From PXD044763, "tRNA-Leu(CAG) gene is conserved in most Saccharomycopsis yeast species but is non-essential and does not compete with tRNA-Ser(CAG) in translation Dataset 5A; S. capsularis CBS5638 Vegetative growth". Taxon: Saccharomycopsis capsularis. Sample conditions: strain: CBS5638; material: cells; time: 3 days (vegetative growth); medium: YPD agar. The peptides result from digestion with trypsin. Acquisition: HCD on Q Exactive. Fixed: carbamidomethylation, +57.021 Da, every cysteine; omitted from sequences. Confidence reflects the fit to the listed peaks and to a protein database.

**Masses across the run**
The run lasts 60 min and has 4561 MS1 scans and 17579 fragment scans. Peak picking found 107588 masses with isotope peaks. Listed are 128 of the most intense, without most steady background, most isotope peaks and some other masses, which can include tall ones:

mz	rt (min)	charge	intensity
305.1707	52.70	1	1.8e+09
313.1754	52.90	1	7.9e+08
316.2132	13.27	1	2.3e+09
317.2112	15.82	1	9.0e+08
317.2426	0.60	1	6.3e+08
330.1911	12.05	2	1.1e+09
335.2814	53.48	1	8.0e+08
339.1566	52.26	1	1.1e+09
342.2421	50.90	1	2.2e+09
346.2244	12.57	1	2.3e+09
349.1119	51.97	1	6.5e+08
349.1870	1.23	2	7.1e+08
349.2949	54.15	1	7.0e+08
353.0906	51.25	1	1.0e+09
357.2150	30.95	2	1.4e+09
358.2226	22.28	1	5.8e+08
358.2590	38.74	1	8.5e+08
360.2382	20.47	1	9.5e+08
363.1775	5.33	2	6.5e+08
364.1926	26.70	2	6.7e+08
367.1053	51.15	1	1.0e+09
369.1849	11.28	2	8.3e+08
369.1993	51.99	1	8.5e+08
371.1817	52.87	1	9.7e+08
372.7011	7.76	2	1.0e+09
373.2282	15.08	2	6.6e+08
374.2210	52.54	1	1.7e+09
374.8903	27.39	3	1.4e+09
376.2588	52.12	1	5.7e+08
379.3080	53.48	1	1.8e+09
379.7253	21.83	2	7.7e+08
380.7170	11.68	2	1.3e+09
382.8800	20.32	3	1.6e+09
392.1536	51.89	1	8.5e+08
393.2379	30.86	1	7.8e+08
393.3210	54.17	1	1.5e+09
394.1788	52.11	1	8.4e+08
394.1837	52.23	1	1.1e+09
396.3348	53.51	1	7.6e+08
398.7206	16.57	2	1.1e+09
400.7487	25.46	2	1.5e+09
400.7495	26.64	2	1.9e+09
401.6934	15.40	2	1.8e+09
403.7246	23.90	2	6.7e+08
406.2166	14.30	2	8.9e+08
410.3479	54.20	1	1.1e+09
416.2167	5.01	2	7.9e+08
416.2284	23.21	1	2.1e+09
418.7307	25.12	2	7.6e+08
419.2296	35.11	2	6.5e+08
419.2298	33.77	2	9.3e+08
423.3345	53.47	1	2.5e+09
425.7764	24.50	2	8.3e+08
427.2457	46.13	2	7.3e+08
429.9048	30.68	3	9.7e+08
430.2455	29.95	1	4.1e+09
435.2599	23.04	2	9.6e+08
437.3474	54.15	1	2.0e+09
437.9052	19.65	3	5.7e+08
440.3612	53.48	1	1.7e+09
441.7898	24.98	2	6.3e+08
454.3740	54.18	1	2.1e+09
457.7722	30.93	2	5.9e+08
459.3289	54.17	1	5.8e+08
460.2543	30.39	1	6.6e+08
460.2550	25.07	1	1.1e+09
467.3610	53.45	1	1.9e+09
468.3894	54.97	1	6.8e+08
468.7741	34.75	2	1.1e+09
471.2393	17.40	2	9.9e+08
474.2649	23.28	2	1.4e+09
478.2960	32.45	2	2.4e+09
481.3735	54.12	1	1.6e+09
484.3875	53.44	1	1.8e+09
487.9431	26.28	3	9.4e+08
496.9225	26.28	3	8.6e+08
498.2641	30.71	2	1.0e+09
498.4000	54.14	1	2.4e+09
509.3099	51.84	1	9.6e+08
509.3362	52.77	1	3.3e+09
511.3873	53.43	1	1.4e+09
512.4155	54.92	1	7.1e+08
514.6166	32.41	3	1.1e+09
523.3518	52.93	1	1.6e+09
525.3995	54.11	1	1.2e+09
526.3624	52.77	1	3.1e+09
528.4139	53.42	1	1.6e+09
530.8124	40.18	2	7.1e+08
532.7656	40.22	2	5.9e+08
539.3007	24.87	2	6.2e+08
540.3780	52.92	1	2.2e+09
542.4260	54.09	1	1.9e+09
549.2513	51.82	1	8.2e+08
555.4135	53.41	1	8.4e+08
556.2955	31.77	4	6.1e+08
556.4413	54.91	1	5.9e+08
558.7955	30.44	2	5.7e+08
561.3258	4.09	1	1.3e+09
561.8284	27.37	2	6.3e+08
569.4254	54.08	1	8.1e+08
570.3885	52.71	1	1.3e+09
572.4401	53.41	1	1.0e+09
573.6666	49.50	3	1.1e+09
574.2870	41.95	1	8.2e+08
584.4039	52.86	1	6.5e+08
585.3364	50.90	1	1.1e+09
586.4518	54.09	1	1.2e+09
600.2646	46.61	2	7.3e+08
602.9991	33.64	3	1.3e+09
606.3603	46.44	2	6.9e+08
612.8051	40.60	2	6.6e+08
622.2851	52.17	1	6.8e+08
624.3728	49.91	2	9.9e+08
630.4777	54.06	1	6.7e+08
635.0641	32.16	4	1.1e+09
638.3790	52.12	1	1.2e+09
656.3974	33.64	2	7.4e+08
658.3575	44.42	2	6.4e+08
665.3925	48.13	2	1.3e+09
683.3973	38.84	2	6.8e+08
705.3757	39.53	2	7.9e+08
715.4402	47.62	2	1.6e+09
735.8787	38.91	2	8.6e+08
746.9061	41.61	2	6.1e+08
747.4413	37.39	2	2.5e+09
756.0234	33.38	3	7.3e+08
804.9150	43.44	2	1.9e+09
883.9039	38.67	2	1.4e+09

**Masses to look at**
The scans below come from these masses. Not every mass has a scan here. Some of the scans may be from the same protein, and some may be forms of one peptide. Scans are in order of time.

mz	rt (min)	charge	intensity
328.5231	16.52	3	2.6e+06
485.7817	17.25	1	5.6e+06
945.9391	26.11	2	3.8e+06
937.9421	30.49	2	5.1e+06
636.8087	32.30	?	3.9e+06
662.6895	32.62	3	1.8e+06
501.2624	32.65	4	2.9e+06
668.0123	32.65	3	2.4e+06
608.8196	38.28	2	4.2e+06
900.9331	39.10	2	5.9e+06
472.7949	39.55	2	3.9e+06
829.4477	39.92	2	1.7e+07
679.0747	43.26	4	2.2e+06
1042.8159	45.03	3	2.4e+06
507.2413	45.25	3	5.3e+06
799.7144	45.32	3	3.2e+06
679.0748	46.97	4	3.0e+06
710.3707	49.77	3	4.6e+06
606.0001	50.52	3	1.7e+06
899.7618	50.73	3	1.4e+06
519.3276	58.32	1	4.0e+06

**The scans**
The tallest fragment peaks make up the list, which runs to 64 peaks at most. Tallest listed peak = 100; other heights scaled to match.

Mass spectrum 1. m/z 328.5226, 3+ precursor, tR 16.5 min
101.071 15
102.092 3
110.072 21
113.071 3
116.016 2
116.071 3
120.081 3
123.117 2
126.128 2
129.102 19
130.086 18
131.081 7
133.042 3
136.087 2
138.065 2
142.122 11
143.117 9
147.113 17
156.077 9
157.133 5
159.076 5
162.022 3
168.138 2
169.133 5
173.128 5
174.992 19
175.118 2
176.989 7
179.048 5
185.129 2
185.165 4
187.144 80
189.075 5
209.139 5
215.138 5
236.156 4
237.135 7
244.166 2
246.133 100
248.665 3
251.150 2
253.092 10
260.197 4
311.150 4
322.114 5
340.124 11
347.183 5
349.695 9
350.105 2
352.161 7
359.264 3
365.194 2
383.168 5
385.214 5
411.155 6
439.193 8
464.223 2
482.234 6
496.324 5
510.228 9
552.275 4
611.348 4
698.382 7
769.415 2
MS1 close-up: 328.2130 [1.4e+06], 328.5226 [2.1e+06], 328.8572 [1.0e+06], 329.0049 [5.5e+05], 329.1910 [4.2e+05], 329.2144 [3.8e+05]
Possible sequences:
#1 TIASDHVLK (0.99)
Ions assigned: immonium H = 110.072; y1-H2O = 129.102; y1-NH3 = 130.086; y1 = 147.113; a2 = 187.144; b2 = 215.138; y4++ = 248.665; y2 = 260.197; int SDH-H2O = 322.114; int SDH = 340.124; y6++ = 349.695; int DHV = 352.161; y3 = 359.264; y7++ = 385.214; int SDHV = 439.193; y4 = 496.324; y5 = 611.348; y6 = 698.382; y7 = 769.415

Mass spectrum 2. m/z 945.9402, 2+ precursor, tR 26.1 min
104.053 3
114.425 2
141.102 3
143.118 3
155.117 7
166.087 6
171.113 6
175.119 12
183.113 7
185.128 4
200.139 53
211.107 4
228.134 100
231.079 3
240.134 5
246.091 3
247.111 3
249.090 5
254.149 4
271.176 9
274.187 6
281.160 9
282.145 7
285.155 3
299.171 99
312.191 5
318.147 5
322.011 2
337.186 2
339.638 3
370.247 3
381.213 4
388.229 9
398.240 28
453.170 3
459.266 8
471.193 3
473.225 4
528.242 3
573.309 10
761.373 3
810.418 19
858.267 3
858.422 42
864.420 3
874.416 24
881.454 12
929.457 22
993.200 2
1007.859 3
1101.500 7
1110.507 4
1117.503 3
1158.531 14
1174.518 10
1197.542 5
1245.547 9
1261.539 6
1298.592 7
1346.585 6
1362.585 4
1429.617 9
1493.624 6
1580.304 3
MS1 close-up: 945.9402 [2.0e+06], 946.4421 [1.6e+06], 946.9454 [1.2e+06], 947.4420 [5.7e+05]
Possible sequences:
#1 NIAVM[Oxidation]TSGGDAPGMNANVR (0.99)
Ions assigned: immonium M = 104.053; int AV-CO = 143.118; int AV = 171.113; y1 = 175.119; int IA = 185.128; a2 = 200.139; b2-NH3 = 211.107; b2 = 228.134; int M[Oxidation]T-H2O = 231.079; int MN = 246.091; int VM[Oxidation] = 247.111; int M[Oxidation]T = 249.090; a3 = 271.176; y2 = 274.187; b3-H2O = 281.160; b3-NH3 = 282.145; int ANV = 285.155; b3 = 299.171; int AVM[Oxidation] = 318.147; b4-NH3 = 381.213; y3 = 388.229; b4 = 398.240; y4 = 459.266; b5-NH3 = 528.242; y5 = 573.309; y7 = 761.373; y8 = 858.422; y9 = 929.457; y11 = 1101.500; y12 = 1158.531; y13 = 1245.547; y15 = 1493.624

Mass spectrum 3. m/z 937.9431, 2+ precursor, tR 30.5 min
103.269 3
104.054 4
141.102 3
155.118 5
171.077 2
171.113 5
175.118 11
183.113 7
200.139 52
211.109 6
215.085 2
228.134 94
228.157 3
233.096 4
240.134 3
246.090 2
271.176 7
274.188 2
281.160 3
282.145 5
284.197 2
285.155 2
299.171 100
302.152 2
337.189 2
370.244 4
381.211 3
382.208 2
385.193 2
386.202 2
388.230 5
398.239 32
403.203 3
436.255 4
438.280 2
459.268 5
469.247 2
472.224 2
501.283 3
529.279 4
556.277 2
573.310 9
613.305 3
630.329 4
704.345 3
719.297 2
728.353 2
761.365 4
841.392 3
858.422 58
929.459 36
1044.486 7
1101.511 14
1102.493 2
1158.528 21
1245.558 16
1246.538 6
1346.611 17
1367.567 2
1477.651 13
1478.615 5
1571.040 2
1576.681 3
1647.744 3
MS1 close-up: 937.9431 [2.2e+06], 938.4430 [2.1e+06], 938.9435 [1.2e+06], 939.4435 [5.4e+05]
Relative to scan 2, the neutral mass is about 15.99 Da lighter. Recurring here: that scan's y4, y5, y7, y8, y9, y11, y12 and y13. Shifted by that mass: that scan's y15 to 1477.651.
Possible sequences:
#1 NIAVMTSGGDAPGMNANVR (0.99)
Ions assigned: immonium M = 104.054; int AV = 171.113; y1 = 175.118; a2 = 200.139; b2-NH3 = 211.109; int MT-H2O = 215.085; b2 = 228.134; int MT = 233.096; int MN = 246.090; a3 = 271.176; y2 = 274.188; b3-H2O = 281.160; b3-NH3 = 282.145; int IAV = 284.197; int ANV = 285.155; b3 = 299.171; int AVM = 302.152; a4 = 370.244; b4-NH3 = 381.211; y3 = 388.230; b4 = 398.239; int AVMT = 403.203; y4 = 459.268; a5 = 501.283; b5 = 529.279; y5-NH3 = 556.277; y5 = 573.310; b6-NH3 = 613.305; b6 = 630.329; y6 = 704.345; y7 = 761.365; y8-NH3 = 841.392; y8 = 858.422; y9 = 929.459; y10 = 1044.486; y11 = 1101.511; y12 = 1158.528; y13 = 1245.558; y14 = 1346.611; y15 = 1477.651; y17 = 1647.744

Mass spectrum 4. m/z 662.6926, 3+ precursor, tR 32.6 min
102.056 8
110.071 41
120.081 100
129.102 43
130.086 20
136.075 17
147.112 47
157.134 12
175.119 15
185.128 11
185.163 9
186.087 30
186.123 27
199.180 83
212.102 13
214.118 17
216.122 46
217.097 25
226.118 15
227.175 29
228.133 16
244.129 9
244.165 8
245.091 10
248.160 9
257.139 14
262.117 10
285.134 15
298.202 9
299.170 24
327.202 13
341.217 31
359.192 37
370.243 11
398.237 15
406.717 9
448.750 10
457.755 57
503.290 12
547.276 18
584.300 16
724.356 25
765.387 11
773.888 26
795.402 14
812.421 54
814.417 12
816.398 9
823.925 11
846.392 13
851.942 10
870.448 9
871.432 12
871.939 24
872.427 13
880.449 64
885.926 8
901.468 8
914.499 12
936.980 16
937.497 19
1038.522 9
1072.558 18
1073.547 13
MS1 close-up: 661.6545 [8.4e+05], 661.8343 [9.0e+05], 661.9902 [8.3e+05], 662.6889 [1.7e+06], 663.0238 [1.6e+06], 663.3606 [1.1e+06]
Possible sequences:
#1 IINVVGEPIDERGPINTK with a sodium ion in place of a proton (+21.982 Da) (unlocalised) (0.40)
Ions assigned: immonium E = 102.056; y1-H2O = 129.102; y1-NH3 = 130.086; y1 = 147.112; a2 = 199.180; b2 = 227.175; y2 = 248.160; int INV = 327.202; b3 = 341.217; y8-H2O++ = 448.750; y8++ = 457.755; y13++ = 724.356; y14-NH3++ = 765.387; y14++ = 773.888; y15-H2O++ = 814.417; y16-H2O++ = 871.432; y16-NH3++ = 871.939; y16++ = 880.449; y8 = 914.499; y17++ = 936.980; b10 = 1072.558

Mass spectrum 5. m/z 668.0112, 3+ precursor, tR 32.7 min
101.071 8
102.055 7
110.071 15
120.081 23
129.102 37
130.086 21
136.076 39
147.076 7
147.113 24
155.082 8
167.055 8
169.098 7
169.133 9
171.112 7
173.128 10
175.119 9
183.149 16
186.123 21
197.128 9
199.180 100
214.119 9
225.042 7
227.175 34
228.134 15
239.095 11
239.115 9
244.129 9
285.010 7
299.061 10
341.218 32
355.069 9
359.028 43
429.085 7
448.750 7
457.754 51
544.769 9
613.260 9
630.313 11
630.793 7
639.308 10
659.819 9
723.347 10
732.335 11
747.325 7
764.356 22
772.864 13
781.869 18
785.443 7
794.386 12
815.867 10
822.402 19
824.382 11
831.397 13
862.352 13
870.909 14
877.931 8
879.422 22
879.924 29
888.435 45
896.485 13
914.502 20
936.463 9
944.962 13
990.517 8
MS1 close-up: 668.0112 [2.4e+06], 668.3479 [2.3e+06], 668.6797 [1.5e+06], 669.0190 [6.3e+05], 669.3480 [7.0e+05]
Possible sequences:
#1 IINVVGEPIDERGPINTK, carrying a calcium ion in place of two protons (+37.947 Da) at an undetermined site (0.90)
Ions assigned: immonium E = 102.055; y1-H2O = 129.102; y1-NH3 = 130.086; y1 = 147.113; int GP = 155.082; int NV-CO = 186.123; a2 = 199.180; int NV = 214.119; b2 = 227.175; int IN = 228.134; b3 = 341.218; y8-H2O++ = 448.750; y8++ = 457.754; y11-H2O++ = 630.313; y11-NH3++ = 630.793; y11++ = 639.308; y13-H2O++ = 723.347; y13++ = 732.335; y14-H2O++ = 772.864; y14++ = 781.869; y15-H2O++ = 822.402; y15++ = 831.397; b16++ = 877.931; y16-H2O++ = 879.422; y16-NH3++ = 879.924; y16++ = 888.435; y8-H2O = 896.485; y8 = 914.502; y17-NH3++ = 936.463; y17++ = 944.962

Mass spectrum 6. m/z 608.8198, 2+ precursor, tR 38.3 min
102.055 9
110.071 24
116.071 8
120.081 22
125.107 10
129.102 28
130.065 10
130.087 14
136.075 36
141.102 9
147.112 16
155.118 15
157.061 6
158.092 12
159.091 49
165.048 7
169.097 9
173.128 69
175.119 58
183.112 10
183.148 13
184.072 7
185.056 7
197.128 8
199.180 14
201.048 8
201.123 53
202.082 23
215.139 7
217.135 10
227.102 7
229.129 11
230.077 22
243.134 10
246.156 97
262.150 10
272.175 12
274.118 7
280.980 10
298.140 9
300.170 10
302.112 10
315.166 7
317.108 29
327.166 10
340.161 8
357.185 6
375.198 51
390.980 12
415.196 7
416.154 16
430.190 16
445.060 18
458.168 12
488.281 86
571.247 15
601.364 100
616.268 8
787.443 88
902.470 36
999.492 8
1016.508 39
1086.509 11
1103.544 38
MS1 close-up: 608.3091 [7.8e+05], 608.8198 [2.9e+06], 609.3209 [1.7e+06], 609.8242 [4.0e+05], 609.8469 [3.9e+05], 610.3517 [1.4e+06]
Possible sequences:
#1 LSNDWLIEAR (0.99)
Ions assigned: immonium E = 102.055; y1-NH3 = 158.092; immonium W = 159.091; a2 = 173.128; y1 = 175.119; b2-H2O = 183.112; int SN-H2O = 184.072; b2 = 201.123; int SN = 202.082; int IE-CO = 215.139; y2-NH3 = 229.129; int ND = 230.077; int IE = 243.134; y2 = 246.156; int WL-CO = 272.175; int DW-CO = 274.118; b3-NH3 = 298.140; int WL = 300.170; int DW = 302.112; b3 = 315.166; int SND = 317.108; y3-H2O = 357.185; y3 = 375.198; int DWL = 415.196; int NDW = 416.154; b4 = 430.190; y4 = 488.281; y5 = 601.364; b5 = 616.268; y6 = 787.443; y7 = 902.470; y8-NH3 = 999.492; y8 = 1016.508; y9-NH3 = 1086.509; y9 = 1103.544

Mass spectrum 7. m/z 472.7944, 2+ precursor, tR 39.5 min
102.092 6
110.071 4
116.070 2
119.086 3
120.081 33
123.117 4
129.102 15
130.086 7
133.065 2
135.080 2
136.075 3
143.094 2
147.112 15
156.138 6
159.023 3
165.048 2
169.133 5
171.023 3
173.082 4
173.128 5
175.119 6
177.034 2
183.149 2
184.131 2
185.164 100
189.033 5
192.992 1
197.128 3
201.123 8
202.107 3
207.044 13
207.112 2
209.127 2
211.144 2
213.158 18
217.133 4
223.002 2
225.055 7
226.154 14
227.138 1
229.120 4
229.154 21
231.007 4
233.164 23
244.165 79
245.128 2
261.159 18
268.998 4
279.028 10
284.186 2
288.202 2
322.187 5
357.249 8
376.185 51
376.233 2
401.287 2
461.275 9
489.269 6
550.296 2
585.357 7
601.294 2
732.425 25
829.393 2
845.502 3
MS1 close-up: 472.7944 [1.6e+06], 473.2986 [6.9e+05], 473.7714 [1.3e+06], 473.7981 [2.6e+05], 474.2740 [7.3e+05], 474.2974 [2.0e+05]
Possible sequences:
#1 VIFIDIPK (0.98)
Ions assigned: immonium F = 120.081; y1-H2O = 129.102; y1-NH3 = 130.086; y1 = 147.112; int IP-CO = 183.149; a2 = 185.164; int IP = 211.144; b2 = 213.158; y2-H2O = 226.154; y2-NH3 = 227.138; int IF-CO = 233.164; y2 = 244.165; int IF = 261.159; y3 = 357.249; int FID = 376.185; int IFID = 489.269; y5 = 585.357; y6 = 732.425; y7 = 845.502

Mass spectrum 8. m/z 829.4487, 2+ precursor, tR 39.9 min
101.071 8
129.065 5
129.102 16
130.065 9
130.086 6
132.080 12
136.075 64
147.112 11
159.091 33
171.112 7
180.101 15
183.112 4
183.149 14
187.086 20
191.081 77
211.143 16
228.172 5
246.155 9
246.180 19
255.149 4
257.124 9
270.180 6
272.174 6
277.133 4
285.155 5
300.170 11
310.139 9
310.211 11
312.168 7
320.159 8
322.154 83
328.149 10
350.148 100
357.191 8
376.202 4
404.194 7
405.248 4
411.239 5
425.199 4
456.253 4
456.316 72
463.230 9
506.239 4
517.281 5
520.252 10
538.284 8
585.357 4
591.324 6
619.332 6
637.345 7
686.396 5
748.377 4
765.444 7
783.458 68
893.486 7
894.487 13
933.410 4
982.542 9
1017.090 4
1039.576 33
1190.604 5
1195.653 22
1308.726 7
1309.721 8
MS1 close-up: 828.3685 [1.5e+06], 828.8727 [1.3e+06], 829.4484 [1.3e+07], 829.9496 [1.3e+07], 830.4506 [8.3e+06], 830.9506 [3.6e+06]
Possible sequences:
#1 YWLGVGAQPTEPIVK (0.99)
Ions assigned: immonium Q = 101.071; int GA = 129.065; y1-H2O = 129.102; y1-NH3 = 130.086; immonium Y = 136.075; y1 = 147.112; immonium W = 159.091; int LG = 171.112; int PI-CO = 183.149; int PI = 211.143; y2 = 246.180; int GAQ = 257.124; int LGV = 270.180; int WL-CO = 272.174; int GVGA = 285.155; int WL = 300.170; int PTE-H2O = 310.139; int PIV = 310.211; a2 = 322.154; int PTE = 328.149; b2 = 350.148; int WLG = 357.191; int PTEP = 425.199; y4 = 456.316; b3 = 463.230; b4 = 520.252; int PTEPI = 538.284; y5 = 585.357; y6 = 686.396; y7-H2O = 765.444; y7 = 783.458; y8-NH3 = 894.487; y9 = 982.542; y10 = 1039.576; y12 = 1195.653

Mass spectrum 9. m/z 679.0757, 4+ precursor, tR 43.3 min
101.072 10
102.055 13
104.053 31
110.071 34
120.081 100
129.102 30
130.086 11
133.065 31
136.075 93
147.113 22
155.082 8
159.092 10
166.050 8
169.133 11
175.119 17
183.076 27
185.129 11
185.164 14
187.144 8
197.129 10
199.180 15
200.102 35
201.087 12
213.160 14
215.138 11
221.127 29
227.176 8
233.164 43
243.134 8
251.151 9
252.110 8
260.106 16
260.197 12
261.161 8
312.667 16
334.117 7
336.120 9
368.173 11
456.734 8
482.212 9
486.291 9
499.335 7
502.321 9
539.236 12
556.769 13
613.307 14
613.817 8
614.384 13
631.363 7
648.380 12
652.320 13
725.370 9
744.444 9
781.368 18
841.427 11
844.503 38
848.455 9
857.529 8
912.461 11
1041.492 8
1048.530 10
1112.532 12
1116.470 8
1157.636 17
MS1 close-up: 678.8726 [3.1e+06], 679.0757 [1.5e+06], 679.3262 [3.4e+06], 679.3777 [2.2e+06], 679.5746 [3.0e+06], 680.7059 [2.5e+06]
Possible sequences:
#1 MVHNGIEYGDMQLIAEAYDIM[Oxidation]KR (0.99)
Ions assigned: immonium Q = 101.072; immonium E = 102.055; immonium M = 104.053; immonium H = 110.071; immonium Y = 136.075; y1 = 175.119; int YGD = 336.120; b3 = 368.173; y7++ = 456.734; b4 = 482.212; y4-CH4SO = 499.335; b5 = 539.236; y9++ = 556.769; y10++ = 613.307; b6 = 652.320; y12-NH3++ = 725.370; b7 = 781.368; y6 = 841.427; y7-CH4SO = 848.455; y7 = 912.461; y8 = 1041.492; y9-CH4SO = 1048.530; y9 = 1112.532; b10 = 1116.470

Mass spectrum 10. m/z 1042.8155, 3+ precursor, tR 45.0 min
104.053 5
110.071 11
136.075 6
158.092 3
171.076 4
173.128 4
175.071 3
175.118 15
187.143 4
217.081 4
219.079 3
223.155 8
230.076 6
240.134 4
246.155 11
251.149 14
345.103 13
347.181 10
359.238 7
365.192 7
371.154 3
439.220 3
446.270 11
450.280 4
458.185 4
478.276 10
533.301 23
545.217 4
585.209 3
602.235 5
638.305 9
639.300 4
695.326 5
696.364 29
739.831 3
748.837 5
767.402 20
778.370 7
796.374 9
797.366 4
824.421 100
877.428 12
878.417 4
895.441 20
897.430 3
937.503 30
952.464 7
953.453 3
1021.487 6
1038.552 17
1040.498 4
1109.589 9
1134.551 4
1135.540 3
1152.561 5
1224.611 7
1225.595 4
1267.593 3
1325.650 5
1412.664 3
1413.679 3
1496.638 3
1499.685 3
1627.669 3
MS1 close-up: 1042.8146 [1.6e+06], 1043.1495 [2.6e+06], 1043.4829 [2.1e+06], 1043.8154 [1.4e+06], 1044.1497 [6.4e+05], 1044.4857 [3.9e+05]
Possible sequences:
#1 HLNICGTVGSIDNDMSSTDATIGAYSSLAR (0.99)
Ions assigned: immonium M = 104.053; immonium H = 110.071; immonium Y = 136.075; y1-NH3 = 158.092; int SS = 175.071; y1 = 175.118; int TD = 217.081; int MS = 219.079; a2 = 223.155; int DN = 230.076; y2 = 246.155; b2 = 251.149; int DND = 345.103; b3-H2O = 347.181; y3 = 359.238; b3 = 365.192; b8-H2O++ = 439.220; y4 = 446.270; a4 = 450.280; int IDND = 458.185; b4 = 478.276; y5 = 533.301; b5 = 638.305; b6 = 695.326; y6 = 696.364; b14-H2O++ = 739.831; b14++ = 748.837; y7 = 767.402; b7-H2O = 778.370; b7 = 796.374; y8 = 824.421; b8-H2O = 877.428; b8-NH3 = 878.417; b8 = 895.441; y9 = 937.503; b9 = 952.464; b10-H2O = 1021.487; y10 = 1038.552; y11 = 1109.589; b11-NH3 = 1135.540; y12 = 1224.611; b12 = 1267.593; y13 = 1325.650

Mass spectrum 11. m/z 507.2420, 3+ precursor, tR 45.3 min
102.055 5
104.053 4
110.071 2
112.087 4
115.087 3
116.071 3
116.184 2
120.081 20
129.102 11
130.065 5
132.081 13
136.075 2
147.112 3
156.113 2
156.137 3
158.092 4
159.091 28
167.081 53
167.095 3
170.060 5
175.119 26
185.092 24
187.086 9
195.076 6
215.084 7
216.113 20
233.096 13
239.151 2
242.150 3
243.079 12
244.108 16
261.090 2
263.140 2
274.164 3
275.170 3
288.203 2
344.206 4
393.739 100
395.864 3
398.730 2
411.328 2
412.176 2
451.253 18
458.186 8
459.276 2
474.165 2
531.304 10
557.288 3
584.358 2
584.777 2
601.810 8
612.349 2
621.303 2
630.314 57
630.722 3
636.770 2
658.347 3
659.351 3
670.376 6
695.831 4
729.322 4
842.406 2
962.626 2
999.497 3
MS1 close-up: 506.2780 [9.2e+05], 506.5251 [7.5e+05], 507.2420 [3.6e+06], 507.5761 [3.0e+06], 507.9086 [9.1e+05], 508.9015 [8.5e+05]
Possible sequences:
#1 EMGWDDVRGWLR (0.99)
Ions assigned: a1 = 102.055; immonium M = 104.053; immonium R-NH3 = 112.087; y1-NH3 = 158.092; immonium W = 159.091; y1 = 175.119; int GW-CO = 216.113; a2 = 233.096; b2-H2O = 243.079; int GW = 244.108; b2 = 261.090; y2 = 288.203; y5++ = 344.206; y6++ = 393.739; y7++ = 451.253; y4 = 531.304; y9++ = 601.810; y10++ = 630.314; y5-NH3 = 670.376; y11++ = 695.831; y8-NH3 = 999.497

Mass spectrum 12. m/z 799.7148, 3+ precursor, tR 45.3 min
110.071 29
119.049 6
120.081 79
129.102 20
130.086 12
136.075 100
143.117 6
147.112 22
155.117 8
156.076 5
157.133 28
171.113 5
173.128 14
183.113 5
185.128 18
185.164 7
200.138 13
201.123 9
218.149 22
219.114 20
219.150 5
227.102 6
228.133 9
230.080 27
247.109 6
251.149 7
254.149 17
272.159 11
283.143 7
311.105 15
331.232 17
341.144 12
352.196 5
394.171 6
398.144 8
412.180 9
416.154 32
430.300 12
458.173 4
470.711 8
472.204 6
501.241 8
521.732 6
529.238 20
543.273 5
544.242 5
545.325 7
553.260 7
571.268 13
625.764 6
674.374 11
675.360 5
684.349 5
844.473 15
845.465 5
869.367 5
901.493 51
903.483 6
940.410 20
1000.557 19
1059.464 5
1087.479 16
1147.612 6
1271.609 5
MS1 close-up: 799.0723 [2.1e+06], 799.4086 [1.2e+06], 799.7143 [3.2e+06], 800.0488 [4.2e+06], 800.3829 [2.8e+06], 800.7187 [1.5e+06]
Possible sequences:
#1 YDHLPENAFYM[Oxidation]VGGIEDVLAK (0.99)
Ions assigned: immonium H = 110.071; immonium F = 120.081; y1-H2O = 129.102; y1-NH3 = 130.086; immonium Y = 136.075; int GI-CO = 143.117; y1 = 147.112; int LA-CO = 157.133; int GI = 171.113; int LA = 185.128; y2-H2O = 200.138; y2-NH3 = 201.123; y2 = 218.149; int M[Oxidation]V-CO = 219.114; y2 iso1 = 219.150; int PE = 227.102; int GGI = 228.133; int M[Oxidation]V = 247.109; int HL = 251.149; int YM[Oxidation] = 311.105; y3 = 331.232; int PEN = 341.144; b3-H2O = 398.144; int PENA = 412.180; b3 = 416.154; y4 = 430.300; int FYM[Oxidation] = 458.173; b8++ = 470.711; a4 = 501.241; b4 = 529.238; b9++ = 544.242; y5 = 545.325; y6 = 674.374; y8 = 844.473; b7 = 869.367; y9 = 901.493; b8 = 940.410; y10 = 1000.557; b9 = 1087.479

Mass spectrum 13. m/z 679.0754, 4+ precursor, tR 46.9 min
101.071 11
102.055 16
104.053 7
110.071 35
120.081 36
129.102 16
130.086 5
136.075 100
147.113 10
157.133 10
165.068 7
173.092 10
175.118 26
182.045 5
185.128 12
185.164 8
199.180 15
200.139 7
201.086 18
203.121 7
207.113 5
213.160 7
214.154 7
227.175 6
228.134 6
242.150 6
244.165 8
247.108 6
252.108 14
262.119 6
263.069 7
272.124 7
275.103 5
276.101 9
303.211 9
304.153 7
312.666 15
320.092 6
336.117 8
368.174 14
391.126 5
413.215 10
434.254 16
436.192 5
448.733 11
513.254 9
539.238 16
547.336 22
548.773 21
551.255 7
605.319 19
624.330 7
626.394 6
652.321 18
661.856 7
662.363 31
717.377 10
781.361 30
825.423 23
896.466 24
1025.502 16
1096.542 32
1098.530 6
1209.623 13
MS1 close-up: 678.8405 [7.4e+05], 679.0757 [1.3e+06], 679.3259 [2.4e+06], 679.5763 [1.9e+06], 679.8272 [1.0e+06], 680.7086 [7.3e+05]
Same precursor as scan 9, but 4 min later. A modification may sit on another residue here, which would move the fragments between the two sites. The peaks in common include that scan's b3, b5, b6, b7 and y1.
Possible sequences:
#1 MVHNGIEYGDM[Oxidation]QLIAEAYDIMKR (0.99)
Ions assigned: immonium Q = 101.071; immonium E = 102.055; immonium M = 104.053; immonium H = 110.071; immonium Y = 136.075; int IA-CO = 157.133; int AE-CO = 173.092; y1 = 175.118; int IA = 185.128; int LI-CO = 199.180; int AE = 201.086; a2 = 203.121; int QL-CO = 214.154; int LI = 227.175; int QL = 242.150; int HN = 252.108; int DM[Oxidation] = 263.069; int AEA = 272.124; int M[Oxidation]Q = 276.101; y2 = 303.211; int GDM[Oxidation] = 320.092; int YGD = 336.117; b3 = 368.174; int DM[Oxidation]Q = 391.126; y6++ = 413.215; y3 = 434.254; y7++ = 448.733; y8++ = 513.254; b5 = 539.238; y4 = 547.336; y9++ = 548.773; y10++ = 605.319; a6 = 624.330; b6 = 652.321; y11++ = 661.856; y5 = 662.363; y12-NH3++ = 717.377; b7 = 781.361; y6 = 825.423; y7 = 896.466; y8 = 1025.502; y9 = 1096.542; y10 = 1209.623

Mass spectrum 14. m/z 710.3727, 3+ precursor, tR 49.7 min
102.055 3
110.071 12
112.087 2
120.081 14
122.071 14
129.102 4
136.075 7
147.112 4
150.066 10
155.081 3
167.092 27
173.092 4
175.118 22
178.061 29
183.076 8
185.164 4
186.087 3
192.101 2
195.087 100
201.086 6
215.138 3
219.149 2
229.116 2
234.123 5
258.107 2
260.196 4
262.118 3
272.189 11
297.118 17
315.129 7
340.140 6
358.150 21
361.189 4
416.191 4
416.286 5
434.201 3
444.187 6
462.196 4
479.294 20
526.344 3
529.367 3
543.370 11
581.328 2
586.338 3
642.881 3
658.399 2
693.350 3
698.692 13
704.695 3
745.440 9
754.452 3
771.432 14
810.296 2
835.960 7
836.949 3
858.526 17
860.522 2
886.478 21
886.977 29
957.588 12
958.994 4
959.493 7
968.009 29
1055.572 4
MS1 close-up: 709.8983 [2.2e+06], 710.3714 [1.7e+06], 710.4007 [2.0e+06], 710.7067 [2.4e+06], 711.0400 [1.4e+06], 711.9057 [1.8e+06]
Possible sequences:
#1 GHYTEGAELVDSVLDVIRR (0.55)
#2 GHYTEGAELVDSVLDVLRR (0.40)
Ions assigned for the leading candidate: immonium E = 102.055; immonium H = 110.071; immonium R-NH3 = 112.087; immonium Y = 136.075; a2 = 167.092; int AE-CO = 173.092; y1 = 175.118; int AE-H2O = 183.076; b2 = 195.087; int AE = 201.086; int LD = 229.116; int EGA = 258.107; y4++ = 272.189; b3-H2O = 340.140; b3 = 358.150; y8++ = 479.294; y4-NH3 = 526.344; y4 = 543.370; y10++ = 586.338; y11++ = 642.881; y5 = 658.399; precursor-NH3+++ = 704.695; y6-NH3 = 754.452; y14++ = 771.432; y15++ = 835.960; y16++ = 886.478; y16++ iso1 = 886.977; y8 = 957.588; y17-NH3++ = 959.493; y17++ = 968.009; y9-NH3 = 1055.572

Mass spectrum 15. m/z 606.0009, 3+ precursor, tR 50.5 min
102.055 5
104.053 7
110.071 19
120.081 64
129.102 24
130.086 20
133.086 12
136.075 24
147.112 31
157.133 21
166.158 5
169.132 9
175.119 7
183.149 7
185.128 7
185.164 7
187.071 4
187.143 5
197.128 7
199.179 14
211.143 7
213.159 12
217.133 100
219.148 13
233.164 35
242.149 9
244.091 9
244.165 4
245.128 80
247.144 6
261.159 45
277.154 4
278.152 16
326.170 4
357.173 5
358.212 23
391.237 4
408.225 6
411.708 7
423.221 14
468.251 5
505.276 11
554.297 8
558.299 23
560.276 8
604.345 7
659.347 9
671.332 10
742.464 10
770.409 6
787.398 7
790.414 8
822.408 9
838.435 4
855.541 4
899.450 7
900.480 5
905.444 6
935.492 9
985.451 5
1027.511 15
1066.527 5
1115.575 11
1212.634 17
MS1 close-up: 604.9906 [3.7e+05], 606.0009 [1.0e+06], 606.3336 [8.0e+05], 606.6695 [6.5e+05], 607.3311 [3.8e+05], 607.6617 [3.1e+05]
Possible sequences:
#1 PFIFVPPLDHVYLMK (0.99)
Ions assigned: immonium M = 104.053; immonium H = 110.071; immonium F = 120.081; y1-H2O = 129.102; y1-NH3 = 130.086; immonium Y = 136.075; y1 = 147.112; int VP-CO = 169.132; int PL-CO = 183.149; int VP = 197.128; int PL = 211.143; a2 = 217.133; int FV-CO = 219.148; int FI-CO = 233.164; b2 = 245.128; int FV = 247.144; int FI = 261.159; int YL = 277.154; y2 = 278.152; int PLD = 326.170; b3 = 358.212; y3 = 391.237; int FIF = 408.225; int PPLD = 423.221; b4 = 505.276; y4 = 554.297; y9++ = 558.299; int PPLDH = 560.276; b5 = 604.345; int PPLDHV = 659.347; y6 = 790.414; y7 = 905.444; y9 = 1115.575; y10 = 1212.634

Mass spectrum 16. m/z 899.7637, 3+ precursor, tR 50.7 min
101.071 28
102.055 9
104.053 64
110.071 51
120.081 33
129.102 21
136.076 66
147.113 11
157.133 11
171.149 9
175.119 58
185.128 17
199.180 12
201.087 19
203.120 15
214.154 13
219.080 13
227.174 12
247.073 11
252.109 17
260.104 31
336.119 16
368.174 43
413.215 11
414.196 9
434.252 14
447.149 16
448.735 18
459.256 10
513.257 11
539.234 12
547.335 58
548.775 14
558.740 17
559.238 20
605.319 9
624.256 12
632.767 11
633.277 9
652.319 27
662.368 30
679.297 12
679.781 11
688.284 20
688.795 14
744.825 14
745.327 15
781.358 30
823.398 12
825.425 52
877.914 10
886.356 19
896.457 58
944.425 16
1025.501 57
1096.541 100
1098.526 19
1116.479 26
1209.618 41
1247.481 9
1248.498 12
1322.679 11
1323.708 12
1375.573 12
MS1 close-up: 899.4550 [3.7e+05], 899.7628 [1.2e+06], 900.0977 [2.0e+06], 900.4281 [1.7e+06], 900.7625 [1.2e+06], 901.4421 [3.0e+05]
Against scan 13, this peptide measures about 16.00 Da lighter. Shared peaks include scan 13's y7, y7++, y8, y8++, y9, y9++, y10 and y10++.
Possible sequences:
#1 MVHNGIEYGDMQLIAEAYDIMKR (0.99)
Ions assigned: immonium Q = 101.071; immonium E = 102.055; immonium M = 104.053; immonium H = 110.071; immonium Y = 136.076; int IA-CO = 157.133; y1 = 175.119; int IA = 185.128; int LI-CO = 199.180; int AE = 201.087; a2 = 203.120; int DM-CO = 219.080; int LI = 227.174; int DM = 247.073; int HN = 252.109; int MQ = 260.104; int YGD = 336.119; b3 = 368.174; y6++ = 413.215; int NGIE = 414.196; y3 = 434.252; y7++ = 448.735; y8++ = 513.257; b5 = 539.234; y4 = 547.335; y9++ = 548.775; b10++ = 558.740; b10++ iso1 = 559.238; y10++ = 605.319; b11++ = 624.256; b6 = 652.319; y5 = 662.368; b12-NH3++ = 679.781; b12++ = 688.284; b13++ = 744.825; b13++ iso1 = 745.327; b7 = 781.358; y6 = 825.425; y7 = 896.457; b8 = 944.425; y8 = 1025.501; y9 = 1096.541; b10 = 1116.479; y10 = 1209.618; b12 = 1375.573

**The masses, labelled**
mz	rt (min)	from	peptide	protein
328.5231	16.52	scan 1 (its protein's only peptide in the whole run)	TIASDHVLK	Negative cofactor 2 transcription regulator complex subunit (A0AAV5QQ32) (rests on one peptide)
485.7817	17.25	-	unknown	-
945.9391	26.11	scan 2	NIAVM[Oxidation]TSGGDAPGMNANVR	ATP-dependent 6-phosphofructokinase (A0AAV5QP62)
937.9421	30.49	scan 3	NIAVMTSGGDAPGMNANVR	ATP-dependent 6-phosphofructokinase (A0AAV5QP62)
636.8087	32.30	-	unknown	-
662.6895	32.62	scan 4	IINVVGEPIDERGPINTK with a sodium ion in place of a proton (+21.982 Da) (unlocalised) (only a guess)	ATP synthase subunit beta (A0AAV5QQN3), if the peptide is right
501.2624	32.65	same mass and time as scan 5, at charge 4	IINVVGEPIDERGPINTK with a calcium ion in place of two protons (+37.947 Da) (unlocalised)	ATP synthase subunit beta (A0AAV5QQN3)
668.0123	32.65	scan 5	IINVVGEPIDERGPINTK and a calcium ion in place of two protons (+37.947 Da), position not fixed by the fragments	ATP synthase subunit beta (A0AAV5QQN3)
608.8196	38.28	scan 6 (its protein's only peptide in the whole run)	LSNDWLIEAR	MICOS complex subunit MIC60 (A0AAV5QWE4) (rests on one peptide)
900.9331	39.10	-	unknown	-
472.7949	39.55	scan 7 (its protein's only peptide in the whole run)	VIFIDIPK	Amine oxidase (A0AAV5QNJ5) (rests on one peptide)
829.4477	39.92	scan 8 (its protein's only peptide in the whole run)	YWLGVGAQPTEPIVK	Mitochondrial 37S ribosomal protein (A0AAV5QJM3) (rests on one peptide)
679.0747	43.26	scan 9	MVHNGIEYGDMQLIAEAYDIM[Oxidation]KR	6-phosphogluconate dehydrogenase, decarboxylating (A0AAV5QPG0)
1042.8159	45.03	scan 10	HLNICGTVGSIDNDMSSTDATIGAYSSLAR	ATP-dependent 6-phosphofructokinase (A0AAV5QP62)
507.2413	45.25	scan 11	EMGWDDVRGWLR	ATP-dependent 6-phosphofructokinase (A0AAV5QP62)
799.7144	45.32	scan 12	YDHLPENAFYM[Oxidation]VGGIEDVLAK	ATP synthase subunit beta (A0AAV5QQN3)
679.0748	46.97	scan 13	MVHNGIEYGDM[Oxidation]QLIAEAYDIMKR	6-phosphogluconate dehydrogenase, decarboxylating (A0AAV5QPG0)
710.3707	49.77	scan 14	GHYTEGAELVDSVLDVIRR (I or L uncertain)	Tubulin beta chain (Q9HGV8)
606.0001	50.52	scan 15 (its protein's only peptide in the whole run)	PFIFVPPLDHVYLMK	Histone-lysine N-methyltransferase SET5 (A0AAV5QSM3) (rests on one peptide)
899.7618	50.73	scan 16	MVHNGIEYGDMQLIAEAYDIMKR	6-phosphogluconate dehydrogenase, decarboxylating (A0AAV5QPG0)
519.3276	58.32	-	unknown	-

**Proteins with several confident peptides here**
- Scans 2, 3, 10 and 11: 3 peptides of ATP-dependent 6-phosphofructokinase (DASC09_037790, A0AAV5QP62, Saccharomycopsis crataegensis). These scans cover residues 191-209, 242-253 and 330-359 of its 958 residues.
- Scans 5 and 12: 2 peptides of ATP synthase subunit beta (DASC09_041120, A0AAV5QQN3, Saccharomycopsis crataegensis). These scans cover residues 120-137 and 474-494 of its 503 residues. Scan 4 may belong here too.